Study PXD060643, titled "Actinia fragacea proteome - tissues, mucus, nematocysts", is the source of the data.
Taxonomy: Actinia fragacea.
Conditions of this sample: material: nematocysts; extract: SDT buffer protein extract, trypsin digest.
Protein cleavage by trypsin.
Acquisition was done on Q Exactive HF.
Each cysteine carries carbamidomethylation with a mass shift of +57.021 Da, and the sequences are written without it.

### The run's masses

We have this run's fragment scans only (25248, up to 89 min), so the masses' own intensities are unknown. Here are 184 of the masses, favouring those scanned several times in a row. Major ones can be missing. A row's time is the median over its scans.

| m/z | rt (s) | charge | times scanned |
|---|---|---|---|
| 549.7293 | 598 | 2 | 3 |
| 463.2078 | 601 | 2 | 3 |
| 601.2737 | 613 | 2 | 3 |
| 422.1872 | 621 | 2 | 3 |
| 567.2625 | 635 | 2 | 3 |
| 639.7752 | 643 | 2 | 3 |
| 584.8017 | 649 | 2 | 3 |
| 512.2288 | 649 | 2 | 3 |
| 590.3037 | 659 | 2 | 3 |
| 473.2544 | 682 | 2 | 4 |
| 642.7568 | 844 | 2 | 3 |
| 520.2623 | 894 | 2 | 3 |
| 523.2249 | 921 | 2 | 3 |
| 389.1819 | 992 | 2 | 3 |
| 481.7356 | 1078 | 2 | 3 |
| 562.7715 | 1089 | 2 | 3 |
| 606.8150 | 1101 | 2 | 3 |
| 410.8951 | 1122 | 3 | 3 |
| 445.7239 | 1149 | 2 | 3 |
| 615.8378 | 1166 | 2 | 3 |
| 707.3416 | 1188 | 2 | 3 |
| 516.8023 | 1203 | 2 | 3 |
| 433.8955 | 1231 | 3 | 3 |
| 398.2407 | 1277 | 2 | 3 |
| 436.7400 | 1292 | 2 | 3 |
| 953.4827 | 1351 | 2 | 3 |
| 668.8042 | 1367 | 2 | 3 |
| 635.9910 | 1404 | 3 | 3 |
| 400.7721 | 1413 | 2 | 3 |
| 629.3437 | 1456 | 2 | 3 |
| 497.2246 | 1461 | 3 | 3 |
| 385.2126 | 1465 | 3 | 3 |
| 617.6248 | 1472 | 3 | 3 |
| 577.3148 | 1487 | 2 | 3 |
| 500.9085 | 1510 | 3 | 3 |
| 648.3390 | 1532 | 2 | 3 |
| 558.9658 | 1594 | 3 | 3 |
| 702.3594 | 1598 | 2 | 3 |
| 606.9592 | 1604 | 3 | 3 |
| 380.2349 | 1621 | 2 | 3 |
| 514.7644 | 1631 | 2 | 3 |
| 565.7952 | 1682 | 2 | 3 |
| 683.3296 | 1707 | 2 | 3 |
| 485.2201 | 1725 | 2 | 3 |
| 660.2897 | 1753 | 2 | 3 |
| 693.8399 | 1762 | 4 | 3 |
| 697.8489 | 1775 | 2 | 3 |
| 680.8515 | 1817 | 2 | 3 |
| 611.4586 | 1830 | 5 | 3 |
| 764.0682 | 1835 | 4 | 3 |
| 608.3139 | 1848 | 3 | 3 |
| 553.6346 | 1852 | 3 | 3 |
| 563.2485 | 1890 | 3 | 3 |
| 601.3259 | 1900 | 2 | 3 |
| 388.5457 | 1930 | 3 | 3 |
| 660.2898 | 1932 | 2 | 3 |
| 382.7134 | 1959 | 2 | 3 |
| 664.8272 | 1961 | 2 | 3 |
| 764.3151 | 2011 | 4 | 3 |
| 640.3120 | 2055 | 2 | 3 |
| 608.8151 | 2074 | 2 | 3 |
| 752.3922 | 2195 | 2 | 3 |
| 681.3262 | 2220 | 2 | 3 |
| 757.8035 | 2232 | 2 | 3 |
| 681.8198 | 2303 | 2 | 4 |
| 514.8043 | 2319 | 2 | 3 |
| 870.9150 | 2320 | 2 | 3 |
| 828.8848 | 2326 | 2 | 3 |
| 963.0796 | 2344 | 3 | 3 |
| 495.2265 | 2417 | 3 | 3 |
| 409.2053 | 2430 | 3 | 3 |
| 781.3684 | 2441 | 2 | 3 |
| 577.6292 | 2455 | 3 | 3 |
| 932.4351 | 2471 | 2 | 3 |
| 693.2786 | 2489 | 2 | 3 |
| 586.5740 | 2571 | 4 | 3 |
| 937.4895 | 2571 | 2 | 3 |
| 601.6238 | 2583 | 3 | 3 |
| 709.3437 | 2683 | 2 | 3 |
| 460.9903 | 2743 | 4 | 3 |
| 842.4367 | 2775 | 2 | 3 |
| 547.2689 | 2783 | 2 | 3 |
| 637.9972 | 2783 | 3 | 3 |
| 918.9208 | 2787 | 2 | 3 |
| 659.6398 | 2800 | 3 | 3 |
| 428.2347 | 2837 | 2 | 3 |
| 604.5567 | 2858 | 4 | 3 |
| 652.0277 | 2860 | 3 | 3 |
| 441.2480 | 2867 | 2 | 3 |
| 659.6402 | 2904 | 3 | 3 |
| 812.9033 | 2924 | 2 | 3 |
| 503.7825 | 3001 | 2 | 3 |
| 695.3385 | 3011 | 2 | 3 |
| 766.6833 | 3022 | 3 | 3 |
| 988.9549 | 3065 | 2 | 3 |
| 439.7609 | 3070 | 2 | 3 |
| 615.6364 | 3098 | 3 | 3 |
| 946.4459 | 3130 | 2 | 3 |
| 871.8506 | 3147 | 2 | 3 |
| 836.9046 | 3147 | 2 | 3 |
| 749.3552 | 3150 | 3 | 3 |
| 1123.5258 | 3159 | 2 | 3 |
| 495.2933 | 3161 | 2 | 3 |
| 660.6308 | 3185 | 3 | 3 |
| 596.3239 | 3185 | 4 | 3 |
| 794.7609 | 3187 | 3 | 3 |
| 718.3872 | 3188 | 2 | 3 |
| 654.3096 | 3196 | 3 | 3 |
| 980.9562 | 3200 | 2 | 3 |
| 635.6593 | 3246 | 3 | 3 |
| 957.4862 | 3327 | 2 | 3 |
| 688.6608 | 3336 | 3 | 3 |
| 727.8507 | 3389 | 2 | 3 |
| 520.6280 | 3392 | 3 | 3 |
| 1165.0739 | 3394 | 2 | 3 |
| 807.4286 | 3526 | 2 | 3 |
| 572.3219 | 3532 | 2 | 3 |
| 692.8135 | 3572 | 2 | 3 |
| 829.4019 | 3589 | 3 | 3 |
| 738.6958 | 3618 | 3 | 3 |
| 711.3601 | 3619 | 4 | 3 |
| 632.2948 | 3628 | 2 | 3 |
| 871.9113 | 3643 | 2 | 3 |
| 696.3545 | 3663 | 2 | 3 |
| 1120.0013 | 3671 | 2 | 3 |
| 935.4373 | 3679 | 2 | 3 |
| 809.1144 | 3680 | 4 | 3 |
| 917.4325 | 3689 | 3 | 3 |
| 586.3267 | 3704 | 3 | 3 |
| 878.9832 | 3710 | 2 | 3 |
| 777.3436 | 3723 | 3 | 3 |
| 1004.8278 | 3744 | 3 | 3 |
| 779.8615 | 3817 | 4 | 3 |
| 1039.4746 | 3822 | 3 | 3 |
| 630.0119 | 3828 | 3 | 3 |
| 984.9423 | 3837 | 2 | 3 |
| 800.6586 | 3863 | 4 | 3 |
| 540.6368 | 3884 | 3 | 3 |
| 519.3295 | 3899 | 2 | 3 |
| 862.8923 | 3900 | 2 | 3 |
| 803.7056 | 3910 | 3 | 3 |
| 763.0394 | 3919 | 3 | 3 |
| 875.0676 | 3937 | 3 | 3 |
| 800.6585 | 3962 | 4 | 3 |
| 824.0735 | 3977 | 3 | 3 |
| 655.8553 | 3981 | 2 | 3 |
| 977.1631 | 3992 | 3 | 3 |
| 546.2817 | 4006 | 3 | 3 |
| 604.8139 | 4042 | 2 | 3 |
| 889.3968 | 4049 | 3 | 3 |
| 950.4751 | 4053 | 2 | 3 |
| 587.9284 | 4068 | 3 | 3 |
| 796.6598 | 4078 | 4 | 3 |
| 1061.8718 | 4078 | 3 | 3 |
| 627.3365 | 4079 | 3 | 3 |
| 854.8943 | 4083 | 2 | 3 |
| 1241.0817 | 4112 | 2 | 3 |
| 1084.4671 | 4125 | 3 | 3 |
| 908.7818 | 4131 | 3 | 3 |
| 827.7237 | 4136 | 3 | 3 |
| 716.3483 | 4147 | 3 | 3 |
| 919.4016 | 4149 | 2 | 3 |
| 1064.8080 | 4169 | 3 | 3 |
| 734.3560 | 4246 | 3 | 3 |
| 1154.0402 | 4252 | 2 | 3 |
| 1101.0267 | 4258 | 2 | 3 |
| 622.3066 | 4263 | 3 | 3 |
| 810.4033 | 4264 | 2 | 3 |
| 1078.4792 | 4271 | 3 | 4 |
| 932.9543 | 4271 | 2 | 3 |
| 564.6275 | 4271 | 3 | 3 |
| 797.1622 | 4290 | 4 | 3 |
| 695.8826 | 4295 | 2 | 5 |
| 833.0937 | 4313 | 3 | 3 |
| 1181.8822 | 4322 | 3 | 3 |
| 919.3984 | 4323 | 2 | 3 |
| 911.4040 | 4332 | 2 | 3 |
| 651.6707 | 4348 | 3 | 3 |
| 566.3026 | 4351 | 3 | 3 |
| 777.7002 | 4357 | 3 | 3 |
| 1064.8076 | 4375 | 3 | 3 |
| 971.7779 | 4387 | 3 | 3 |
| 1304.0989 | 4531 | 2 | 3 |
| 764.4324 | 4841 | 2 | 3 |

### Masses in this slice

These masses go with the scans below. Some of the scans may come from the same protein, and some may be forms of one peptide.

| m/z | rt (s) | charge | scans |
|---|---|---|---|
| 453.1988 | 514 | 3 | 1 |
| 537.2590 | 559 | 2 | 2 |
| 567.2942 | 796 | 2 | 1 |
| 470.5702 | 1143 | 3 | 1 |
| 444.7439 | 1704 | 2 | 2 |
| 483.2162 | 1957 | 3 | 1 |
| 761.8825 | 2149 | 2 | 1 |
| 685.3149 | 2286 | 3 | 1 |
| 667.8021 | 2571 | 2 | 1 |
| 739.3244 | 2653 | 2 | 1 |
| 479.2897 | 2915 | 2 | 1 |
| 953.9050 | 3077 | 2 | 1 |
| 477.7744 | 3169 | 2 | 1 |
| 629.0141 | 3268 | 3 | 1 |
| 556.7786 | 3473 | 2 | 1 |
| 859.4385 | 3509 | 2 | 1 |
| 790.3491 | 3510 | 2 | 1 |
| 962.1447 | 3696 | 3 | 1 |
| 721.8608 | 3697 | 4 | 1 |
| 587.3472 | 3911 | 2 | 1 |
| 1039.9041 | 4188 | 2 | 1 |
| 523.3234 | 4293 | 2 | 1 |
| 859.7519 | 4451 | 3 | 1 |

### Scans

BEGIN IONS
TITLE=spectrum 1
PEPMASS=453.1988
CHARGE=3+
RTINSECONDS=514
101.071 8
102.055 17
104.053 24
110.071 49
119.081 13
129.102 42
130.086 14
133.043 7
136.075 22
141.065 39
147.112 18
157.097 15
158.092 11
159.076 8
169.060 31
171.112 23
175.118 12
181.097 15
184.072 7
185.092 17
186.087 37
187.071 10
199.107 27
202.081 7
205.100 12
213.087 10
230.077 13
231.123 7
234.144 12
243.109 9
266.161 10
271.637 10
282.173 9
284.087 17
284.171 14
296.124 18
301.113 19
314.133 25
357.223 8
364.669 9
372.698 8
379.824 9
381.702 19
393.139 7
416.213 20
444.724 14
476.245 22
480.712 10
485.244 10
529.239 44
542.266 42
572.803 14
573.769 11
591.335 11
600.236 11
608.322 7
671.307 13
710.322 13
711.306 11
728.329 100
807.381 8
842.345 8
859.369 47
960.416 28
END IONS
Annotation:
147.112 y(1)
284.171 y(2)
485.244 y(4)
542.266 y(5)
271.637 y(5)++
671.307 y(6)
728.329 y(7)
364.669 y(7)++
859.369 y(8)
960.416 y(9)
480.712 y(9)++
529.239 y(10)++
186.087 b(2)
301.113 b(3)
129.102 y(1)-H2O
130.086 y(1)-NH3
266.161 y(2)-H2O
710.322 y(7)-H2O
711.306 y(7)-NH3
842.345 y(8)-NH3
169.060 b(2)-NH3
284.087 b(3)-NH3
158.092 a(2)
159.076 GE-CO internal
171.112 PT-CO internal
181.097 PT-H2O internal
184.072 SN-H2O internal
185.092 DP-CO internal
187.071 GE internal
199.107 PT internal
202.081 SN internal
213.087 DP internal
230.077 ND internal
296.124 DPT-H2O internal
314.133 DPT internal
102.055 imm(E)
104.053 imm(M)
110.071 imm(H)
Suggested sequence: ANDPTMGEGSNHK - 99%

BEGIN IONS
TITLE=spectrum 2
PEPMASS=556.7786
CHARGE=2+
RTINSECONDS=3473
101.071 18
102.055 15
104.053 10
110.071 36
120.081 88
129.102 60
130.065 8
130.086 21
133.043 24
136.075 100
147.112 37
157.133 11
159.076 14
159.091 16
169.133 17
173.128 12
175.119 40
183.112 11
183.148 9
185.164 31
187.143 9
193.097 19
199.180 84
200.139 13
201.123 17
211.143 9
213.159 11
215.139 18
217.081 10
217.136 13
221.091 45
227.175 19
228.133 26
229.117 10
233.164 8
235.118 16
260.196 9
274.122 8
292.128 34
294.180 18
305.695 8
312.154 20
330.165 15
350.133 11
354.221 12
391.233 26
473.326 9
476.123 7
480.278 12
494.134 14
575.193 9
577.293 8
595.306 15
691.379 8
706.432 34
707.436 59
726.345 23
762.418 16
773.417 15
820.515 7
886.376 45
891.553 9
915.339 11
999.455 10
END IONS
Annotation:
147.112 y(1)
294.180 y(2)
480.278 y(4)
595.306 y(5)
726.345 y(6)
886.376 y(7)
999.455 y(8)
227.175 b(2)
129.102 y(1)-H2O
130.086 y(1)-NH3
577.293 y(5)-H2O
199.180 a(2)
494.134 CMDS internal
104.053 imm(M)
120.081 imm(F)
133.043 imm(C(cam))
Suggested sequence: LLCMDSVFK - 99%

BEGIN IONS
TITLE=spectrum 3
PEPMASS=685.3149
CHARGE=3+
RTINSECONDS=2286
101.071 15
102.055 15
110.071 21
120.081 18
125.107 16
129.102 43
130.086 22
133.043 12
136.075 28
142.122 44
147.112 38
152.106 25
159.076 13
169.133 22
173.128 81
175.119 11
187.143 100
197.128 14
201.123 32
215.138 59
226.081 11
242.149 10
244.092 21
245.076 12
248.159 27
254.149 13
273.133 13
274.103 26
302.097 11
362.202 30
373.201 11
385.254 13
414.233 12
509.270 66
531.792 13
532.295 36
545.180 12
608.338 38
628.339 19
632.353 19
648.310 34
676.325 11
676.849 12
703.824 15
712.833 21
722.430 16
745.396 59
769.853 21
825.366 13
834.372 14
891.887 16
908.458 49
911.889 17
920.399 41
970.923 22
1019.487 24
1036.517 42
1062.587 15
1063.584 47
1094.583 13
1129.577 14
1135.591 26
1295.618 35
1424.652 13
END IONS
Annotation:
147.112 y(1)
248.159 y(2)
362.202 y(3)
509.270 y(4)
608.338 y(5)
745.396 y(6)
373.201 y(6)++
908.458 y(7)
1036.517 y(8)
1135.591 y(9)
1295.618 y(10)
648.310 y(10)++
1424.652 y(11)
712.833 y(11)++
769.853 y(12)++
834.372 y(13)++
891.887 y(14)++
920.399 y(15)++
970.923 y(16)++
215.138 b(2)
129.102 y(1)-H2O
130.086 y(1)-NH3
1019.487 y(8)-NH3
703.824 y(11)-H2O++
825.366 y(13)-H2O++
911.889 y(15)-NH3++
197.128 b(2)-H2O
254.149 b(3)-H2O
187.143 a(2)
159.076 TG internal
226.081 EN-H2O internal
244.092 EN internal
245.076 DE internal
274.103 TGD internal
302.097 GDE internal
101.071 imm(Q)
102.055 imm(E)
110.071 imm(H)
120.081 imm(F)
133.043 imm(C(cam))
136.075 imm(Y)
Suggested sequence: LTGDENECVQYHVFNTK - 99%

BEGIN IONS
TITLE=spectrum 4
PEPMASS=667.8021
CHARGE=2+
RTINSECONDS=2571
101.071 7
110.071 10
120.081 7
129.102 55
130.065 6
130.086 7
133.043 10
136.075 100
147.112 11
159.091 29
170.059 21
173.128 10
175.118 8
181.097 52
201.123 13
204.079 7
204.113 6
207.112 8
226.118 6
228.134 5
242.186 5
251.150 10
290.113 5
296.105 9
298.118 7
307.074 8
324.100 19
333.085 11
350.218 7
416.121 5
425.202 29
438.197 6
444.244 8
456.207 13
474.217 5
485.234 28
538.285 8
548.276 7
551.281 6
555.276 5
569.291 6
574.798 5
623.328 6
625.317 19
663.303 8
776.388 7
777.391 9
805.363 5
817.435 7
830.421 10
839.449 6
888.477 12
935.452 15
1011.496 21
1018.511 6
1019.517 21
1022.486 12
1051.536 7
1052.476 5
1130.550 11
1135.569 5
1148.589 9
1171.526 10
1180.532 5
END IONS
Annotation:
425.202 y(3)
538.285 y(4)
625.317 y(5)
839.449 y(7)
1011.496 y(9)
1171.526 y(10)
324.100 b(2)
296.105 a(2)
333.085 CGD internal
444.244 SIKD internal
133.043 imm(C(cam))
136.075 imm(Y)
Suggested sequence: YCGDTISIKDY - 99%

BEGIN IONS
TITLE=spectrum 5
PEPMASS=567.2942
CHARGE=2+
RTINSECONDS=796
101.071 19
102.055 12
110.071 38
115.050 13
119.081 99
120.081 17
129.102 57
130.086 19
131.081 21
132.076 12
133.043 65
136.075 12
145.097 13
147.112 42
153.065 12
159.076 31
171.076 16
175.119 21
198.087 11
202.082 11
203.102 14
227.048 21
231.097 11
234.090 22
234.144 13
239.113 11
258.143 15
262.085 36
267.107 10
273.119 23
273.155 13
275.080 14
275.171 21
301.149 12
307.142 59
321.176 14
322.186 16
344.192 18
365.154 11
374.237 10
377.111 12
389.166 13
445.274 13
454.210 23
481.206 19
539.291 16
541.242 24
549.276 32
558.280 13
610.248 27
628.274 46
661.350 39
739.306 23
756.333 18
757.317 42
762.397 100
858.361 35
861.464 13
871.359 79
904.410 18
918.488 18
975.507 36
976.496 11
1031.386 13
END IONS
Annotation:
147.112 y(1)
275.171 y(2)
374.237 y(3)
445.274 y(4)
661.350 y(6)
762.397 y(7)
861.464 y(8)
918.488 y(9)
975.507 y(10)
159.076 b(2)
273.119 b(4)
129.102 y(1)-H2O
130.086 y(1)-NH3
258.143 y(2)-NH3
198.087 b(3)-H2O
131.081 a(2)
202.082 SGG internal
301.149 SGGV internal
389.166 TSEA internal
101.071 imm(Q)
102.055 imm(E)
Suggested sequence: ASGGVTSEAVQK - 99%

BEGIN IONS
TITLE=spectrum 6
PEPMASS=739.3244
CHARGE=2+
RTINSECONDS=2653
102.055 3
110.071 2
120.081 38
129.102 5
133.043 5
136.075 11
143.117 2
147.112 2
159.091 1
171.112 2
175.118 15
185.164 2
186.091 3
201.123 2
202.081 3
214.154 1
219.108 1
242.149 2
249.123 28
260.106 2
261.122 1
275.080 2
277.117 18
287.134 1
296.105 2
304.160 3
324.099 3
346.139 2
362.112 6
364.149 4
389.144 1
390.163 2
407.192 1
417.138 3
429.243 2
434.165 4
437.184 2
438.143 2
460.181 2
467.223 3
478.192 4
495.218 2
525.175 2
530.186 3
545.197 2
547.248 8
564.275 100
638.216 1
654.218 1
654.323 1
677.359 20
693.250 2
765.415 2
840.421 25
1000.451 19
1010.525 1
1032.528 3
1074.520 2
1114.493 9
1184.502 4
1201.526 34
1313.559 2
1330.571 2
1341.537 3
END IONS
Annotation:
175.118 y(1)
304.160 y(2)
467.223 y(3)
564.275 y(4)
677.359 y(5)
840.421 y(6)
1000.451 y(7)
1114.493 y(8)
1201.526 y(9)
1330.571 y(10)
277.117 b(2)
364.149 b(3)
478.192 b(4)
638.216 b(5)
287.134 y(2)-NH3
547.248 y(4)-NH3
1184.502 y(9)-NH3
346.139 b(3)-H2O
460.181 b(4)-H2O
249.123 a(2)
202.081 SN internal
261.122 PY internal
275.080 NC internal
296.105 CY-CO internal
324.099 CY internal
362.112 SNC internal
390.163 PYE internal
437.184 CYI internal
438.143 NCY internal
525.175 SNCY internal
102.055 imm(E)
120.081 imm(F)
133.043 imm(C(cam))
136.075 imm(Y)
Suggested sequence: FESNCYIPYER - 99%

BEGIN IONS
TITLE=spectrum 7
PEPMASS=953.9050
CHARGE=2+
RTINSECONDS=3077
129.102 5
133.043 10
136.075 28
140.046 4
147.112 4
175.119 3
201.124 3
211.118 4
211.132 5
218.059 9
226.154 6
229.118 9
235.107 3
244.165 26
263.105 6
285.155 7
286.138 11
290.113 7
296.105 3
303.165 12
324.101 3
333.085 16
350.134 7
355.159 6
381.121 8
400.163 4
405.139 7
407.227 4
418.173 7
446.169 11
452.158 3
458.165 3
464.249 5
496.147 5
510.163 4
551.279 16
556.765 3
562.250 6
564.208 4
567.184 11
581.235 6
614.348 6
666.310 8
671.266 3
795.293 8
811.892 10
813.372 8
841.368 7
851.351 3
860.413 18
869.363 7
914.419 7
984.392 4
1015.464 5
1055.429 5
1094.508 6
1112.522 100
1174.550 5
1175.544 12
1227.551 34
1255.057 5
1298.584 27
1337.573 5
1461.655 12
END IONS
Annotation: no assignments
Suggested sequence: no confident match

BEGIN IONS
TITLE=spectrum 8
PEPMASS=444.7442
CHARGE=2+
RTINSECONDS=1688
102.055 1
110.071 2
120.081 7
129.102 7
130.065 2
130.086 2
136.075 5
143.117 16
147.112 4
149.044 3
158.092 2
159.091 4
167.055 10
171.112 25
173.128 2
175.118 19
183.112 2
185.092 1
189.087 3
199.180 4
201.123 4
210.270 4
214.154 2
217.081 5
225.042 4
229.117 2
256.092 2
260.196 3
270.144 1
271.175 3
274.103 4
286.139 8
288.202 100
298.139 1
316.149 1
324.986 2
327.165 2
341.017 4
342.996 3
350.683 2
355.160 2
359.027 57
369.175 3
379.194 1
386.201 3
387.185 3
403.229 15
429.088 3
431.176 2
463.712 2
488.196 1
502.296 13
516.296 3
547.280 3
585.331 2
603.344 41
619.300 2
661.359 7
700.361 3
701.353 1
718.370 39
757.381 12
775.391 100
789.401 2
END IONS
Annotation:
175.118 y(1)
288.202 y(2)
403.229 y(3)
502.296 y(4)
603.344 y(5)
718.370 y(6)
775.391 y(7)
171.112 b(2)
286.139 b(3)
387.185 b(4)
158.092 y(1)-NH3
271.175 y(2)-NH3
386.201 y(3)-NH3
585.331 y(5)-H2O
700.361 y(6)-H2O
350.683 y(6)-H2O++
757.381 y(7)-H2O
379.194 y(7)-H2O++
369.175 b(4)-H2O
143.117 a(2)
173.128 TV-CO internal
183.112 TV-H2O internal
189.087 DT-CO internal
201.123 TV internal
217.081 DT internal
229.117 DI internal
256.092 GDT-H2O internal
274.103 GDT internal
298.139 DTV-H2O internal
316.149 DTV internal
431.176 DTVD internal
Suggested sequence: LGDTVDIR - 99%

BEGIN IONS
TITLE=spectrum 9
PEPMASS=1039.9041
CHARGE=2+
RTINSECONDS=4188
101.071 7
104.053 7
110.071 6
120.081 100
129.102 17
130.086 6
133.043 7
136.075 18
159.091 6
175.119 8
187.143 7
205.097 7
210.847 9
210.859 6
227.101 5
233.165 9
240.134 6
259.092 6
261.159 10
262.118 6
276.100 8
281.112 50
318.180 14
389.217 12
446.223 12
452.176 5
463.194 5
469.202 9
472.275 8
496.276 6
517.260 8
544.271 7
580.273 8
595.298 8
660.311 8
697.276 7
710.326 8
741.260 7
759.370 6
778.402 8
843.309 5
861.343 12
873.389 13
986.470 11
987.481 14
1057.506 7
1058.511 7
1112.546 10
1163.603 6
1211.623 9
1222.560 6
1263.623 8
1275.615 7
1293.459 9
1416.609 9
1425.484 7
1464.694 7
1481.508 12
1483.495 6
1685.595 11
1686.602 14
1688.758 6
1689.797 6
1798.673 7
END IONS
Annotation:
281.112 y(2)
861.343 b(7)
1293.459 b(11)
1481.508 b(13)
741.260 b(13)++
1685.595 b(15)
843.309 b(15)++
1798.673 b(16)
580.273 y(5)-H2O
240.134 b(2)-H2O
262.118 GFG internal
318.180 FGL internal
104.053 imm(M)
120.081 imm(F)
1686.602 b(15) isotope
Suggested sequence: KEESEEESDDDMGFGLFD - 90%

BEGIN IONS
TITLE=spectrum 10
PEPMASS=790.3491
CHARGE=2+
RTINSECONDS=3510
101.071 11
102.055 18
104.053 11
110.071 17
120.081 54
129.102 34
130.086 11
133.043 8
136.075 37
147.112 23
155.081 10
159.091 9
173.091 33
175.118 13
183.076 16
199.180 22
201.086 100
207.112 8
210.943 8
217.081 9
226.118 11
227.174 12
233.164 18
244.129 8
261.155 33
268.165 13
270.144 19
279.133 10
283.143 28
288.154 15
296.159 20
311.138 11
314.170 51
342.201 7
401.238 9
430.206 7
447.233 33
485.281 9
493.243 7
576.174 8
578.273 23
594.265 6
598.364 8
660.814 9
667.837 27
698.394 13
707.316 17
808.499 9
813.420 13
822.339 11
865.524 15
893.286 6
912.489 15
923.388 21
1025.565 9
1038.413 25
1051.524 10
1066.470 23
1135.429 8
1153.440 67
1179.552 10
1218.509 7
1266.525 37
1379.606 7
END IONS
Annotation:
147.112 y(1)
261.155 y(2)
447.233 y(3)
578.273 y(4)
707.316 y(5)
822.339 y(6)
923.388 y(7)
1038.413 y(8)
1153.440 y(9)
1266.525 y(10)
1379.606 y(11)
201.086 b(2)
314.170 b(3)
129.102 y(1)-H2O
130.086 y(1)-NH3
244.129 y(2)-NH3
430.206 y(3)-NH3
1135.429 y(9)-H2O
183.076 b(2)-H2O
296.159 b(3)-H2O
102.055 a(1)
173.091 a(2)
199.180 LL-CO internal
217.081 DT internal
227.174 LL internal
342.201 LLD internal
104.053 imm(M)
159.091 imm(W)
Suggested sequence: EALLDDTDEMWNK - 99%

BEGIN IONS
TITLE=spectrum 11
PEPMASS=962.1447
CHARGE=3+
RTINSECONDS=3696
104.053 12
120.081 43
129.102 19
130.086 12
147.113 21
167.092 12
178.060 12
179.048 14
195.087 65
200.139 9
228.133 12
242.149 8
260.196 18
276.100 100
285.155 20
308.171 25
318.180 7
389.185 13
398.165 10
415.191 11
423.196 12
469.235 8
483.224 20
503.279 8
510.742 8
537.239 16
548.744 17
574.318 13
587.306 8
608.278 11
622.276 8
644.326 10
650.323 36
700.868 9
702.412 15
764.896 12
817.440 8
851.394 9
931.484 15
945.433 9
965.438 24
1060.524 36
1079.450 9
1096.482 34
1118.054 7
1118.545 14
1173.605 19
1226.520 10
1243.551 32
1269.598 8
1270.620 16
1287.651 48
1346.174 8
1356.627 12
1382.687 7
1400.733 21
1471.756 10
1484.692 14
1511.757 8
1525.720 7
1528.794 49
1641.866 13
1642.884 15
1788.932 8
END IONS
Annotation:
147.113 y(1)
260.196 y(2)
503.279 y(4)
574.318 y(5)
702.412 y(6)
817.440 y(7)
931.484 y(8)
1060.524 y(9)
1173.605 y(10)
587.306 y(10)++
1287.651 y(11)
644.326 y(11)++
1400.733 y(12)
700.868 y(12)++
1471.756 y(13)
1528.794 y(14)
764.896 y(14)++
1641.866 y(15)
1788.932 y(16)
1118.054 y(20)++
195.087 b(2)
308.171 b(3)
423.196 b(4)
537.239 b(5)
650.323 b(6)
851.394 b(8)
965.438 b(9)
483.224 b(9)++
1096.482 b(10)
548.744 b(10)++
1243.551 b(11)
622.276 b(11)++
1356.627 b(12)
1484.692 b(14)
129.102 y(1)-H2O
130.086 y(1)-NH3
1270.620 y(11)-NH3
1511.757 y(14)-NH3
1079.450 b(10)-NH3
1226.520 b(11)-NH3
167.092 a(2)
200.139 KA internal
228.133 NI internal
242.149 IGA internal
318.180 FIG internal
104.053 imm(M)
120.081 imm(F)
1118.545 y(20)++ isotope
1642.884 y(15) isotope
Suggested sequence: GHLDNISNNMFIGAINIENDKANQ[+0.9840]IK - 55%; GHLDNISNNMFIGAINIENDKAN[+0.9840]QIK - 40%

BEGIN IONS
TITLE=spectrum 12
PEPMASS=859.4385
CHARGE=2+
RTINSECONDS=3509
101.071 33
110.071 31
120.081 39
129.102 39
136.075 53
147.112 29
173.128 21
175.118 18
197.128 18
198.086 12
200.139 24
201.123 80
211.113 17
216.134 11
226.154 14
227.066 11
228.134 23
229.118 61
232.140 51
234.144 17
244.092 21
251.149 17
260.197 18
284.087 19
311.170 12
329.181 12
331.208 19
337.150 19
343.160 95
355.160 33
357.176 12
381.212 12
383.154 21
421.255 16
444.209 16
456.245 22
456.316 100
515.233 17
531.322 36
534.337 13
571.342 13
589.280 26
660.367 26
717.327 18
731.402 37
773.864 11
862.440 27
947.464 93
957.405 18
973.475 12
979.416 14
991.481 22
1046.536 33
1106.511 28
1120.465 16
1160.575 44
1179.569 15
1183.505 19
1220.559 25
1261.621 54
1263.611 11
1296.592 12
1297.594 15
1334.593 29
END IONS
Annotation:
147.112 y(1)
260.197 y(2)
456.316 y(4)
571.342 y(5)
947.464 y(9)
1046.536 y(10)
1160.575 y(11)
1261.621 y(12)
229.118 b(2)
343.160 b(3)
456.245 b(4)
129.102 y(1)-H2O
201.123 a(2)
311.170 NLT-H2O internal
329.181 NLT internal
Suggested sequence: DLNLTNVSSSDDPVLK via the M+1 peak - 99%

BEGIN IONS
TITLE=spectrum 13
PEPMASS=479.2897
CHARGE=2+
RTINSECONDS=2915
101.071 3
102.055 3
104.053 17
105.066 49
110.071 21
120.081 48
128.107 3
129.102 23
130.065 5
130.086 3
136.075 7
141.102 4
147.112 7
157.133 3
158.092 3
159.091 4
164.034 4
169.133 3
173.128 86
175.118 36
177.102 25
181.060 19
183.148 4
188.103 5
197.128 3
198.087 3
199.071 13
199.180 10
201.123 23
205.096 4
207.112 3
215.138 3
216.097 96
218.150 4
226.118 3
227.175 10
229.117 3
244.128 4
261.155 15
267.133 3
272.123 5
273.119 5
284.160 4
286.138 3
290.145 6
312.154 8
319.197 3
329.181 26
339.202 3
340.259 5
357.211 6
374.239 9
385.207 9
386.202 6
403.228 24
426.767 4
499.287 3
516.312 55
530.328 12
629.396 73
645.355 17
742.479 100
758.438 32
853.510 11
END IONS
Annotation:
175.118 y(1)
290.145 y(2)
403.228 y(3)
516.312 y(4)
629.396 y(5)
742.479 y(6)
216.097 b(2)
329.181 b(3)
158.092 y(1)-NH3
273.119 y(2)-NH3
386.202 y(3)-NH3
499.287 y(4)-NH3
853.510 y(7)-NH3
426.767 y(7)-H2O++
198.087 b(2)-H2O
199.071 b(2)-NH3
312.154 b(3)-NH3
188.103 a(2)
199.180 LL-CO internal
201.123 LD-CO internal
227.175 LL internal
229.117 LD internal
340.259 LLL internal
101.071 imm(Q)
Suggested sequence: SQLLLLDR - 99%

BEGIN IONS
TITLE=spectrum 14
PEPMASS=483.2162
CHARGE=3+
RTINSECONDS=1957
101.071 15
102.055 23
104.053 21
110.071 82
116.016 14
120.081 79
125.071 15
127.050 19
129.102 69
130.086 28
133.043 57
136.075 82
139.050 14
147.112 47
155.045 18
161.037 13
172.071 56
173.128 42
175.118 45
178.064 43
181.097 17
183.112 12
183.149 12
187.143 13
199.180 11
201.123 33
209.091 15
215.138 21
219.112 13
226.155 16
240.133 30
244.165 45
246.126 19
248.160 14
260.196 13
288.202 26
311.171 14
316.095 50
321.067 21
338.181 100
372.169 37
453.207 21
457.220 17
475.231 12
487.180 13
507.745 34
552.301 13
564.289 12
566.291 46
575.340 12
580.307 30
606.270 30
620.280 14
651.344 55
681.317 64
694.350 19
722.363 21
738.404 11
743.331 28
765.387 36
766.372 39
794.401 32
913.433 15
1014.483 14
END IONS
Annotation:
147.112 y(1)
244.165 y(2)
475.231 y(4)
606.270 y(5)
743.331 y(6)
372.169 y(6)++
913.433 y(8)
457.220 y(8)++
1014.483 y(9)
507.745 y(9)++
564.289 y(10)++
321.067 b(2)
129.102 y(1)-H2O
130.086 y(1)-NH3
226.155 y(2)-H2O
133.043 a(1)
104.053 imm(M)
110.071 imm(H)
Suggested sequence: CCLTGLHMCAPK - 99%

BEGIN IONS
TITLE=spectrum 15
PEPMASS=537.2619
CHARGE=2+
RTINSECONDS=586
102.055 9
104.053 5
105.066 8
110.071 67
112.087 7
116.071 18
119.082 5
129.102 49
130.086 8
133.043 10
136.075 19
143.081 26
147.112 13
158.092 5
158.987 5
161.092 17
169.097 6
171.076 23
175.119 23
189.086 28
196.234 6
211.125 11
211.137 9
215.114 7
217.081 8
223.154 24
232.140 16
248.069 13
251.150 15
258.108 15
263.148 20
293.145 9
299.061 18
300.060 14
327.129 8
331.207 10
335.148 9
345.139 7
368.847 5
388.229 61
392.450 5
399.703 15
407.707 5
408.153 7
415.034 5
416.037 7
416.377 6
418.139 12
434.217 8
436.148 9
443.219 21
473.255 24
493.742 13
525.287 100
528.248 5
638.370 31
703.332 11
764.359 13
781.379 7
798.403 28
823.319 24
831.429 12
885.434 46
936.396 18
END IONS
Annotation:
175.119 y(1)
232.140 y(2)
331.207 y(3)
388.229 y(4)
525.287 y(5)
263.148 y(5)++
638.370 y(6)
798.403 y(7)
399.703 y(7)++
885.434 y(8)
443.219 y(8)++
493.742 y(9)++
189.086 b(2)
436.148 b(4)
158.092 y(1)-NH3
215.114 y(2)-NH3
781.379 y(7)-NH3
434.217 y(8)-H2O++
171.076 b(2)-H2O
258.108 b(3)-H2O
418.139 b(4)-H2O
161.092 a(2)
408.153 a(4)
223.154 IH-CO internal
248.069 SC internal
251.150 IH internal
110.071 imm(H)
112.087 imm(R-NH3)
133.043 imm(C(cam))
Suggested sequence: STSCIHGVGR - 99%

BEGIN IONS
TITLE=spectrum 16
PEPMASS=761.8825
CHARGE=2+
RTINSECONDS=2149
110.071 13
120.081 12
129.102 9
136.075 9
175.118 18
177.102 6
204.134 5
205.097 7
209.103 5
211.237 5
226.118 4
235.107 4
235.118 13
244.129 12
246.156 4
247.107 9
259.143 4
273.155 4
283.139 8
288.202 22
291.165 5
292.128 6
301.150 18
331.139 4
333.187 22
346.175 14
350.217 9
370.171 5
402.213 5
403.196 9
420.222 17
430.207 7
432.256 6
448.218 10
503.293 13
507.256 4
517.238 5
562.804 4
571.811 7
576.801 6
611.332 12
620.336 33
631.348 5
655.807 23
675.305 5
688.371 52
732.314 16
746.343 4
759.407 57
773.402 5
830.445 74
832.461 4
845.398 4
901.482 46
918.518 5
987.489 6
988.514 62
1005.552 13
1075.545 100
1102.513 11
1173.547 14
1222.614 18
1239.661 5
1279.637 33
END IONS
Annotation:
175.118 y(1)
246.156 y(2)
333.187 y(3)
432.256 y(4)
503.293 y(5)
631.348 y(6)
688.371 y(7)
759.407 y(8)
830.445 y(9)
901.482 y(10)
988.514 y(11)
1075.545 y(12)
1222.614 y(13)
1279.637 y(14)
244.129 b(3)
301.150 b(4)
448.218 b(5)
226.118 b(3)-H2O
283.139 b(4)-H2O
430.207 b(5)-H2O
517.238 b(6)-H2O
675.305 b(8)-H2O
746.343 b(9)-H2O
1173.547 b(14)-NH3
273.155 a(4)
420.222 a(5)
177.102 GF-CO internal
205.097 GF internal
235.107 FS internal
292.128 GFS internal
120.081 imm(F)
Suggested sequence: SGVGFSSAAAGQAVSAR - 99%

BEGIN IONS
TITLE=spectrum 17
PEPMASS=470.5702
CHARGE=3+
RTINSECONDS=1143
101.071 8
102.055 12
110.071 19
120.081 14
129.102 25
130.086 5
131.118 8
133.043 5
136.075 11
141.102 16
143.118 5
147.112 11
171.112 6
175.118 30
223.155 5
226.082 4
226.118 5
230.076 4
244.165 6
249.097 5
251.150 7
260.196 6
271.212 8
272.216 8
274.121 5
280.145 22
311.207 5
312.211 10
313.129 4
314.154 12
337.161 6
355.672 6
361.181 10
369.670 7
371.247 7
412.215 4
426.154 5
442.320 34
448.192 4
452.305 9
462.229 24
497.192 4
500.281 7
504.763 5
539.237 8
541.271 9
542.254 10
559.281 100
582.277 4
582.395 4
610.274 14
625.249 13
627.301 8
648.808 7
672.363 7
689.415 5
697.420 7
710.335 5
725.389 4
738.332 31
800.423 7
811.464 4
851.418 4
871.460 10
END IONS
Annotation:
175.118 y(1)
361.181 y(3)
462.229 y(4)
559.281 y(5)
280.145 y(5)++
672.363 y(6)
800.423 y(7)
871.460 y(8)
504.763 y(9)++
648.808 y(11)++
274.121 b(2)
539.237 b(4)
610.274 b(5)
738.332 b(6)
369.670 b(6)++
851.418 b(7)
541.271 y(5)-H2O
542.254 y(5)-NH3
582.277 a(5)
710.335 a(6)
337.161 QHA internal
426.154 CQH internal
497.192 CQHA internal
101.071 imm(Q)
110.071 imm(H)
133.043 imm(C(cam))
Suggested sequence: LCQHAQIPTADR - 99%

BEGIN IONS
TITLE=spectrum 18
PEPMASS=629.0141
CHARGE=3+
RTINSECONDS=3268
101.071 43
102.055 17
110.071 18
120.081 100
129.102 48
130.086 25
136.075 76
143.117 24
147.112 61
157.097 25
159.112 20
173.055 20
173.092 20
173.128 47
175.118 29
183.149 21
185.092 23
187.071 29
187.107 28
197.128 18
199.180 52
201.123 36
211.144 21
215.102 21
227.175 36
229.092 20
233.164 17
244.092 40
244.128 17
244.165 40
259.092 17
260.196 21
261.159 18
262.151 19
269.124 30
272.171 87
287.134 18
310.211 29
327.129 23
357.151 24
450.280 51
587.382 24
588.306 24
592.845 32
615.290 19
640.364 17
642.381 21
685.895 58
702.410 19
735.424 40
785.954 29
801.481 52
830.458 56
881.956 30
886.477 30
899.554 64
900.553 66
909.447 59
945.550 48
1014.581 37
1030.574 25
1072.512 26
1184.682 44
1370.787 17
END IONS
Annotation: no assignments
Suggested sequence: not identified

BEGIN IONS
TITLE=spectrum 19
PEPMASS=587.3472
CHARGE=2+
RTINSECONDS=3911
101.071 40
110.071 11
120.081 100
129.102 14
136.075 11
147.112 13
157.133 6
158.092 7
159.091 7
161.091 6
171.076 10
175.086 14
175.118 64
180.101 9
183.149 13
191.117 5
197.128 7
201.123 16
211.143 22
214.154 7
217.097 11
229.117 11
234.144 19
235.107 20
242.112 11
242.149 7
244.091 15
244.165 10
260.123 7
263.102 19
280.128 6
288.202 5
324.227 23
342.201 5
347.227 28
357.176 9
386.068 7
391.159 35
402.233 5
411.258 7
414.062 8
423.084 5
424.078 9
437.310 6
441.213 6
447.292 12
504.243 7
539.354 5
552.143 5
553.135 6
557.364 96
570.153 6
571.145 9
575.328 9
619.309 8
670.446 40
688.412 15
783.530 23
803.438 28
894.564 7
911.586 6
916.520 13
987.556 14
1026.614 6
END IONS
Annotation:
147.112 y(1)
234.144 y(2)
347.227 y(3)
557.364 y(5)
670.446 y(6)
783.530 y(7)
911.586 y(8)
1026.614 y(9)
263.102 b(2)
391.159 b(3)
504.243 b(4)
129.102 y(1)-H2O
539.354 y(5)-H2O
894.564 y(8)-NH3
447.292 y(8)-H2O++
235.107 a(2)
183.149 IP-CO internal
201.123 LS internal
211.143 IP internal
214.154 QI-CO internal
242.149 QI internal
244.091 DQ internal
324.227 IIP internal
357.176 DQI internal
411.258 PILS internal
437.310 IIPI internal
101.071 imm(Q)
120.081 imm(F)
Suggested sequence: FDQIIPILSK - 99%

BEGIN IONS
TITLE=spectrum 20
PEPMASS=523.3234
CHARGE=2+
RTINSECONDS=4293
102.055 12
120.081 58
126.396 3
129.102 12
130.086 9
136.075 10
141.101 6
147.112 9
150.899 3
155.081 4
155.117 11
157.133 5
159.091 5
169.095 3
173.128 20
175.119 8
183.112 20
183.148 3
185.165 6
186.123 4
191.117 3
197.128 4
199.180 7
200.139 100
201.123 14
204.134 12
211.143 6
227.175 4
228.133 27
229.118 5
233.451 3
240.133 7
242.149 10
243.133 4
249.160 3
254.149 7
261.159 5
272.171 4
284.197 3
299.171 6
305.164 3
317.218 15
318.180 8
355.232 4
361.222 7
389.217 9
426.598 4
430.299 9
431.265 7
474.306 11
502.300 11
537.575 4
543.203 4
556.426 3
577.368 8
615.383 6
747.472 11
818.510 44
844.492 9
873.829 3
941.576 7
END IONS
Annotation:
147.112 y(1)
204.134 y(2)
317.218 y(3)
430.299 y(4)
577.368 y(5)
747.472 y(7)
818.510 y(8)
228.133 b(2)
299.171 b(3)
129.102 y(1)-H2O
130.086 y(1)-NH3
186.123 y(2)-H2O
200.139 a(2)
199.180 LL-CO internal
227.175 LL internal
242.149 IAG internal
261.159 LF internal
284.197 LLG internal
318.180 GLF internal
355.232 IAGL internal
389.217 AGLF internal
431.265 GLFL internal
120.081 imm(F)
Suggested sequence: NIAGLFLLGK - 99%

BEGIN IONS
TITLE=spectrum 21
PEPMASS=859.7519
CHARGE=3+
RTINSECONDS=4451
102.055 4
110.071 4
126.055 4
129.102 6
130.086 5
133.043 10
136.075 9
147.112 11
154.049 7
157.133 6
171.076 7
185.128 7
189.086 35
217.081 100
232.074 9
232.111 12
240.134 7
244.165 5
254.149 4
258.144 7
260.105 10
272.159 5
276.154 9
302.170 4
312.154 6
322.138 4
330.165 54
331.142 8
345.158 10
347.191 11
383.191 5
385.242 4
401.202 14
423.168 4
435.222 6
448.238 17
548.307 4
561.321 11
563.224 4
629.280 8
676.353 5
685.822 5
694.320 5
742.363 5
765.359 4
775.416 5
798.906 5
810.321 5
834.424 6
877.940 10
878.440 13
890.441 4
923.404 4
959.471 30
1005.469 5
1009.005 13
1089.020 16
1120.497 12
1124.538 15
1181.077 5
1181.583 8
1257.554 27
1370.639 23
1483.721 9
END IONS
Annotation:
147.112 y(1)
276.154 y(2)
347.191 y(3)
448.238 y(4)
561.321 y(5)
676.353 y(6)
775.416 y(7)
890.441 y(8)
1005.469 y(9)
1120.497 y(10)
1257.554 y(11)
629.280 y(11)++
1370.639 y(12)
685.822 y(12)++
1483.721 y(13)
742.363 y(13)++
798.906 y(14)++
834.424 y(15)++
877.940 y(16)++
959.471 y(17)++
1009.005 y(18)++
1089.020 y(19)++
1124.538 y(20)++
1181.077 y(21)++
217.081 b(2)
330.165 b(3)
401.202 b(4)
129.102 y(1)-H2O
130.086 y(1)-NH3
258.144 y(2)-H2O
272.159 y(5)-H2O++
312.154 b(3)-H2O
383.191 b(4)-H2O
189.086 a(2)
302.170 a(3)
157.133 LA-CO internal
185.128 LA internal
232.074 AC internal
232.111 CV-CO internal
260.105 CV internal
322.138 YSA internal
331.142 ACV internal
345.158 LAC internal
385.242 SALI internal
423.168 CVY internal
435.222 YSAL internal
102.055 imm(E)
110.071 imm(H)
133.043 imm(C(cam))
136.075 imm(Y)
878.440 y(16)++ isotope
1181.583 y(21)++ isotope
Suggested sequence: SELACVYSALILHDDDVDITAEK - 99%

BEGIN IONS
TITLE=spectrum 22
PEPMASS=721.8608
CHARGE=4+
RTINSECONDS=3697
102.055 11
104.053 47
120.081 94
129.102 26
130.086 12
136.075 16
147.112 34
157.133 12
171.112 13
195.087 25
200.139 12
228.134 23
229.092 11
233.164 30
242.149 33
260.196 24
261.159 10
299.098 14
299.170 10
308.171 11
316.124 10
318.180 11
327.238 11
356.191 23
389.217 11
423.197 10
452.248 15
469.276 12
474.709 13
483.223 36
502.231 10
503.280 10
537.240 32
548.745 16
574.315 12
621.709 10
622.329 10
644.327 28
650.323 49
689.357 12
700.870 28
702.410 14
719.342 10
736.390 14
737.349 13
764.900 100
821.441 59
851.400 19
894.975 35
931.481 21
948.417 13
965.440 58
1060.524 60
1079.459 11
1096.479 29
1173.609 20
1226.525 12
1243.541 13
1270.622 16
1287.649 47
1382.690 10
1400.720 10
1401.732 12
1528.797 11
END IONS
Annotation:
147.112 y(1)
260.196 y(2)
503.280 y(4)
574.315 y(5)
702.410 y(6)
931.481 y(8)
1060.524 y(9)
1173.609 y(10)
1287.649 y(11)
644.327 y(11)++
1400.720 y(12)
700.870 y(12)++
736.390 y(13)++
1528.797 y(14)
764.900 y(14)++
821.441 y(15)++
894.975 y(16)++
195.087 b(2)
308.171 b(3)
423.197 b(4)
537.240 b(5)
650.323 b(6)
737.349 b(7)
851.400 b(8)
965.440 b(9)
483.223 b(9)++
1096.479 b(10)
548.745 b(10)++
1243.541 b(11)
129.102 y(1)-H2O
130.086 y(1)-NH3
1270.622 y(11)-NH3
719.342 b(7)-H2O
948.417 b(9)-NH3
474.709 b(9)-NH3++
1079.459 b(10)-NH3
1226.525 b(11)-NH3
622.329 a(6)
171.112 IG internal
200.139 KA internal
228.134 NI internal
229.092 NN internal
233.164 FI-CO internal
242.149 QI internal
261.159 FI internal
299.170 AIN internal
316.124 SNN internal
318.180 FIG internal
356.191 GAIN internal
389.217 FIGA internal
102.055 imm(E)
104.053 imm(M)
120.081 imm(F)
1401.732 y(12) isotope
Suggested sequence: GHLDNISNNMFIGAINIENDKAN[+0.9840]QIK - 60%; GHLDNISNNMFIGAINIENDKANQ[+0.9840]IK - 40%

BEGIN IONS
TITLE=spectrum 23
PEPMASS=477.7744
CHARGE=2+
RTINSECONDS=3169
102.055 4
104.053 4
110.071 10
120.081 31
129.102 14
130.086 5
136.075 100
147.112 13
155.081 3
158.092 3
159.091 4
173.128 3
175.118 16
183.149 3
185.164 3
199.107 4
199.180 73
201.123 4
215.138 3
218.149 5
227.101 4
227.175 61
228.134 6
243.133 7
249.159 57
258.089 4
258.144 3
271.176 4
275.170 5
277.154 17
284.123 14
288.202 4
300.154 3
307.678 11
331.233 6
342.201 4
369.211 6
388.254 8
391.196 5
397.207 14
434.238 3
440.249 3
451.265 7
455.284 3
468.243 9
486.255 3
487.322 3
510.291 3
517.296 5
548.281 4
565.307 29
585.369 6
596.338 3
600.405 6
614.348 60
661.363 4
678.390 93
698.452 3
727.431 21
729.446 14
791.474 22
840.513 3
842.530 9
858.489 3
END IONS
Annotation:
175.118 y(1)
288.202 y(2)
451.265 y(3)
565.307 y(4)
678.390 y(5)
791.474 y(6)
277.154 b(2)
158.092 y(1)-NH3
271.176 y(2)-NH3
434.238 y(3)-NH3
548.281 y(4)-NH3
661.363 y(5)-NH3
249.159 a(2)
199.180 IL-CO internal
227.175 IL internal
228.134 LN internal
391.196 LNY internal
136.075 imm(Y)
Suggested sequence: YILNYLR - 50%; YLLNYLR - 50%

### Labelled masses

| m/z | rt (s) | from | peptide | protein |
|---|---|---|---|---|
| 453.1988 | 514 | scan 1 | ANDPTMGEGSNHK | Syntaxin-binding protein 1-like isoform X1 (A0A6P8IPR0) |
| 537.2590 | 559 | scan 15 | STSCIHGVGR | Uncharacterized protein LOC116308740 (A0A6P8JFH8) |
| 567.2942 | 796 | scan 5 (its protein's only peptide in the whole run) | ASGGVTSEAVQK | Uncharacterized protein LOC116305597 (A0A6P8IWC7) (rests on one peptide) |
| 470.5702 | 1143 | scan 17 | LCQHAQIPTADR | Syntaxin-binding protein 1-like isoform X1 (A0A6P8IPR0) |
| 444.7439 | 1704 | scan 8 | LGDTVDIR | NADH-cytochrome b5 reductase (A0A6P8IDZ8) |
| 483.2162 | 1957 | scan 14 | CCLTGLHMCAPK | Uncharacterized protein LOC116296194 (A0A6P8HUF2) |
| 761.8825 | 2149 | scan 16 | SGVGFSSAAAGQAVSAR | Syntaxin-binding protein 1-like isoform X1 (A0A6P8IPR0) |
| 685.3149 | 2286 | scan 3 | LTGDENECVQYHVFNTK | Uncharacterized protein LOC116308740 (A0A6P8JFH8) |
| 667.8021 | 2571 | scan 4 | YCGDTISIKDY | Uncharacterized protein LOC116308740 (A0A6P8JFH8) |
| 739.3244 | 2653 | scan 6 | FESNCYIPYER | Aconitate hydratase, mitochondrial (A0A6P8IWQ4) |
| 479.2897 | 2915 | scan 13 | SQLLLLDR | Syntaxin-binding protein 1-like isoform X1 (A0A6P8IPR0) |
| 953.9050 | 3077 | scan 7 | not assigned | - |
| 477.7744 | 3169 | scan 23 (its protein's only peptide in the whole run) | YILNYLR (I or L uncertain) | Uncharacterized protein LOC116290544 (A0A6P8HLH3) (rests on one peptide) |
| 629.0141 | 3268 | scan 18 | not assigned | - |
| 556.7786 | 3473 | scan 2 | LLCMDSVFK | Uncharacterized protein LOC116289321 (A0A6P8HHI5) |
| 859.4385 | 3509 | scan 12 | DLNLTNVSSSDDPVLK via the M+1 peak | Uncharacterized protein LOC116289321 (A0A6P8HHI5) |
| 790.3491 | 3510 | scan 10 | EALLDDTDEMWNK | Syntaxin-binding protein 1-like isoform X1 (A0A6P8IPR0) |
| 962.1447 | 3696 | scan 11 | GHLDNISNNMFIGAINIENDKANQ[+0.9840]IK (site uncertain) | Aconitate hydratase, mitochondrial (A0A6P8IWQ4) |
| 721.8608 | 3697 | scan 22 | GHLDNISNNMFIGAINIENDKAN[+0.9840]QIK (site uncertain) | Aconitate hydratase, mitochondrial (A0A6P8IWQ4) |
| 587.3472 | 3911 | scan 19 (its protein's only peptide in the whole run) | FDQIIPILSK | Integrin-linked protein kinase-like (A0A6P8I3Q5) (rests on one peptide) |
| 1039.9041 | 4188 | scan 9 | KEESEEESDDDMGFGLFD | Large ribosomal subunit protein P1 (A0A6P8H8Z8) |
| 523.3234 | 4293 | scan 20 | NIAGLFLLGK | Uncharacterized protein LOC116289321 (A0A6P8HHI5) |
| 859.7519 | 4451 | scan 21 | SELACVYSALILHDDDVDITAEK | Large ribosomal subunit protein P1 (A0A6P8H8Z8) |

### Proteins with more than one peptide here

- Scans 1, 10, 13, 16 and 17: 5 peptides of Syntaxin-binding protein 1-like isoform X1 (LOC116303454, A0A6P8IPR0, Actinia tenebrosa). These scans cover residues 209-221, 224-231, 273-285, 422-433 and 500-516 of its 587 residues.
- Scans 2, 12 and 20: 3 peptides of Uncharacterized protein LOC116289321 (LOC116289321, A0A6P8HHI5, Actinia tenebrosa). These scans cover residues 3163-3171, 3785-3800 and 4564-4573 of its 4852 residues.
- Scans 3, 4 and 15: 3 peptides of Uncharacterized protein LOC116308740 (LOC116308740, A0A6P8JFH8, Actinia tenebrosa). These scans cover residues 122-138, 386-395 and 537-547 of its 547 residues.
- Scans 6, 11 and 22: 2 peptides of Aconitate hydratase, mitochondrial (LOC116305965, A0A6P8IWQ4, Actinia tenebrosa). These scans cover residues 37-47 and 608-633 of its 778 residues.
- Scans 9 and 21: 2 peptides of Large ribosomal subunit protein P1 (LOC116286508, A0A6P8H8Z8, Actinia tenebrosa). These scans cover residues 5-27 and 94-111 of its 111 residues.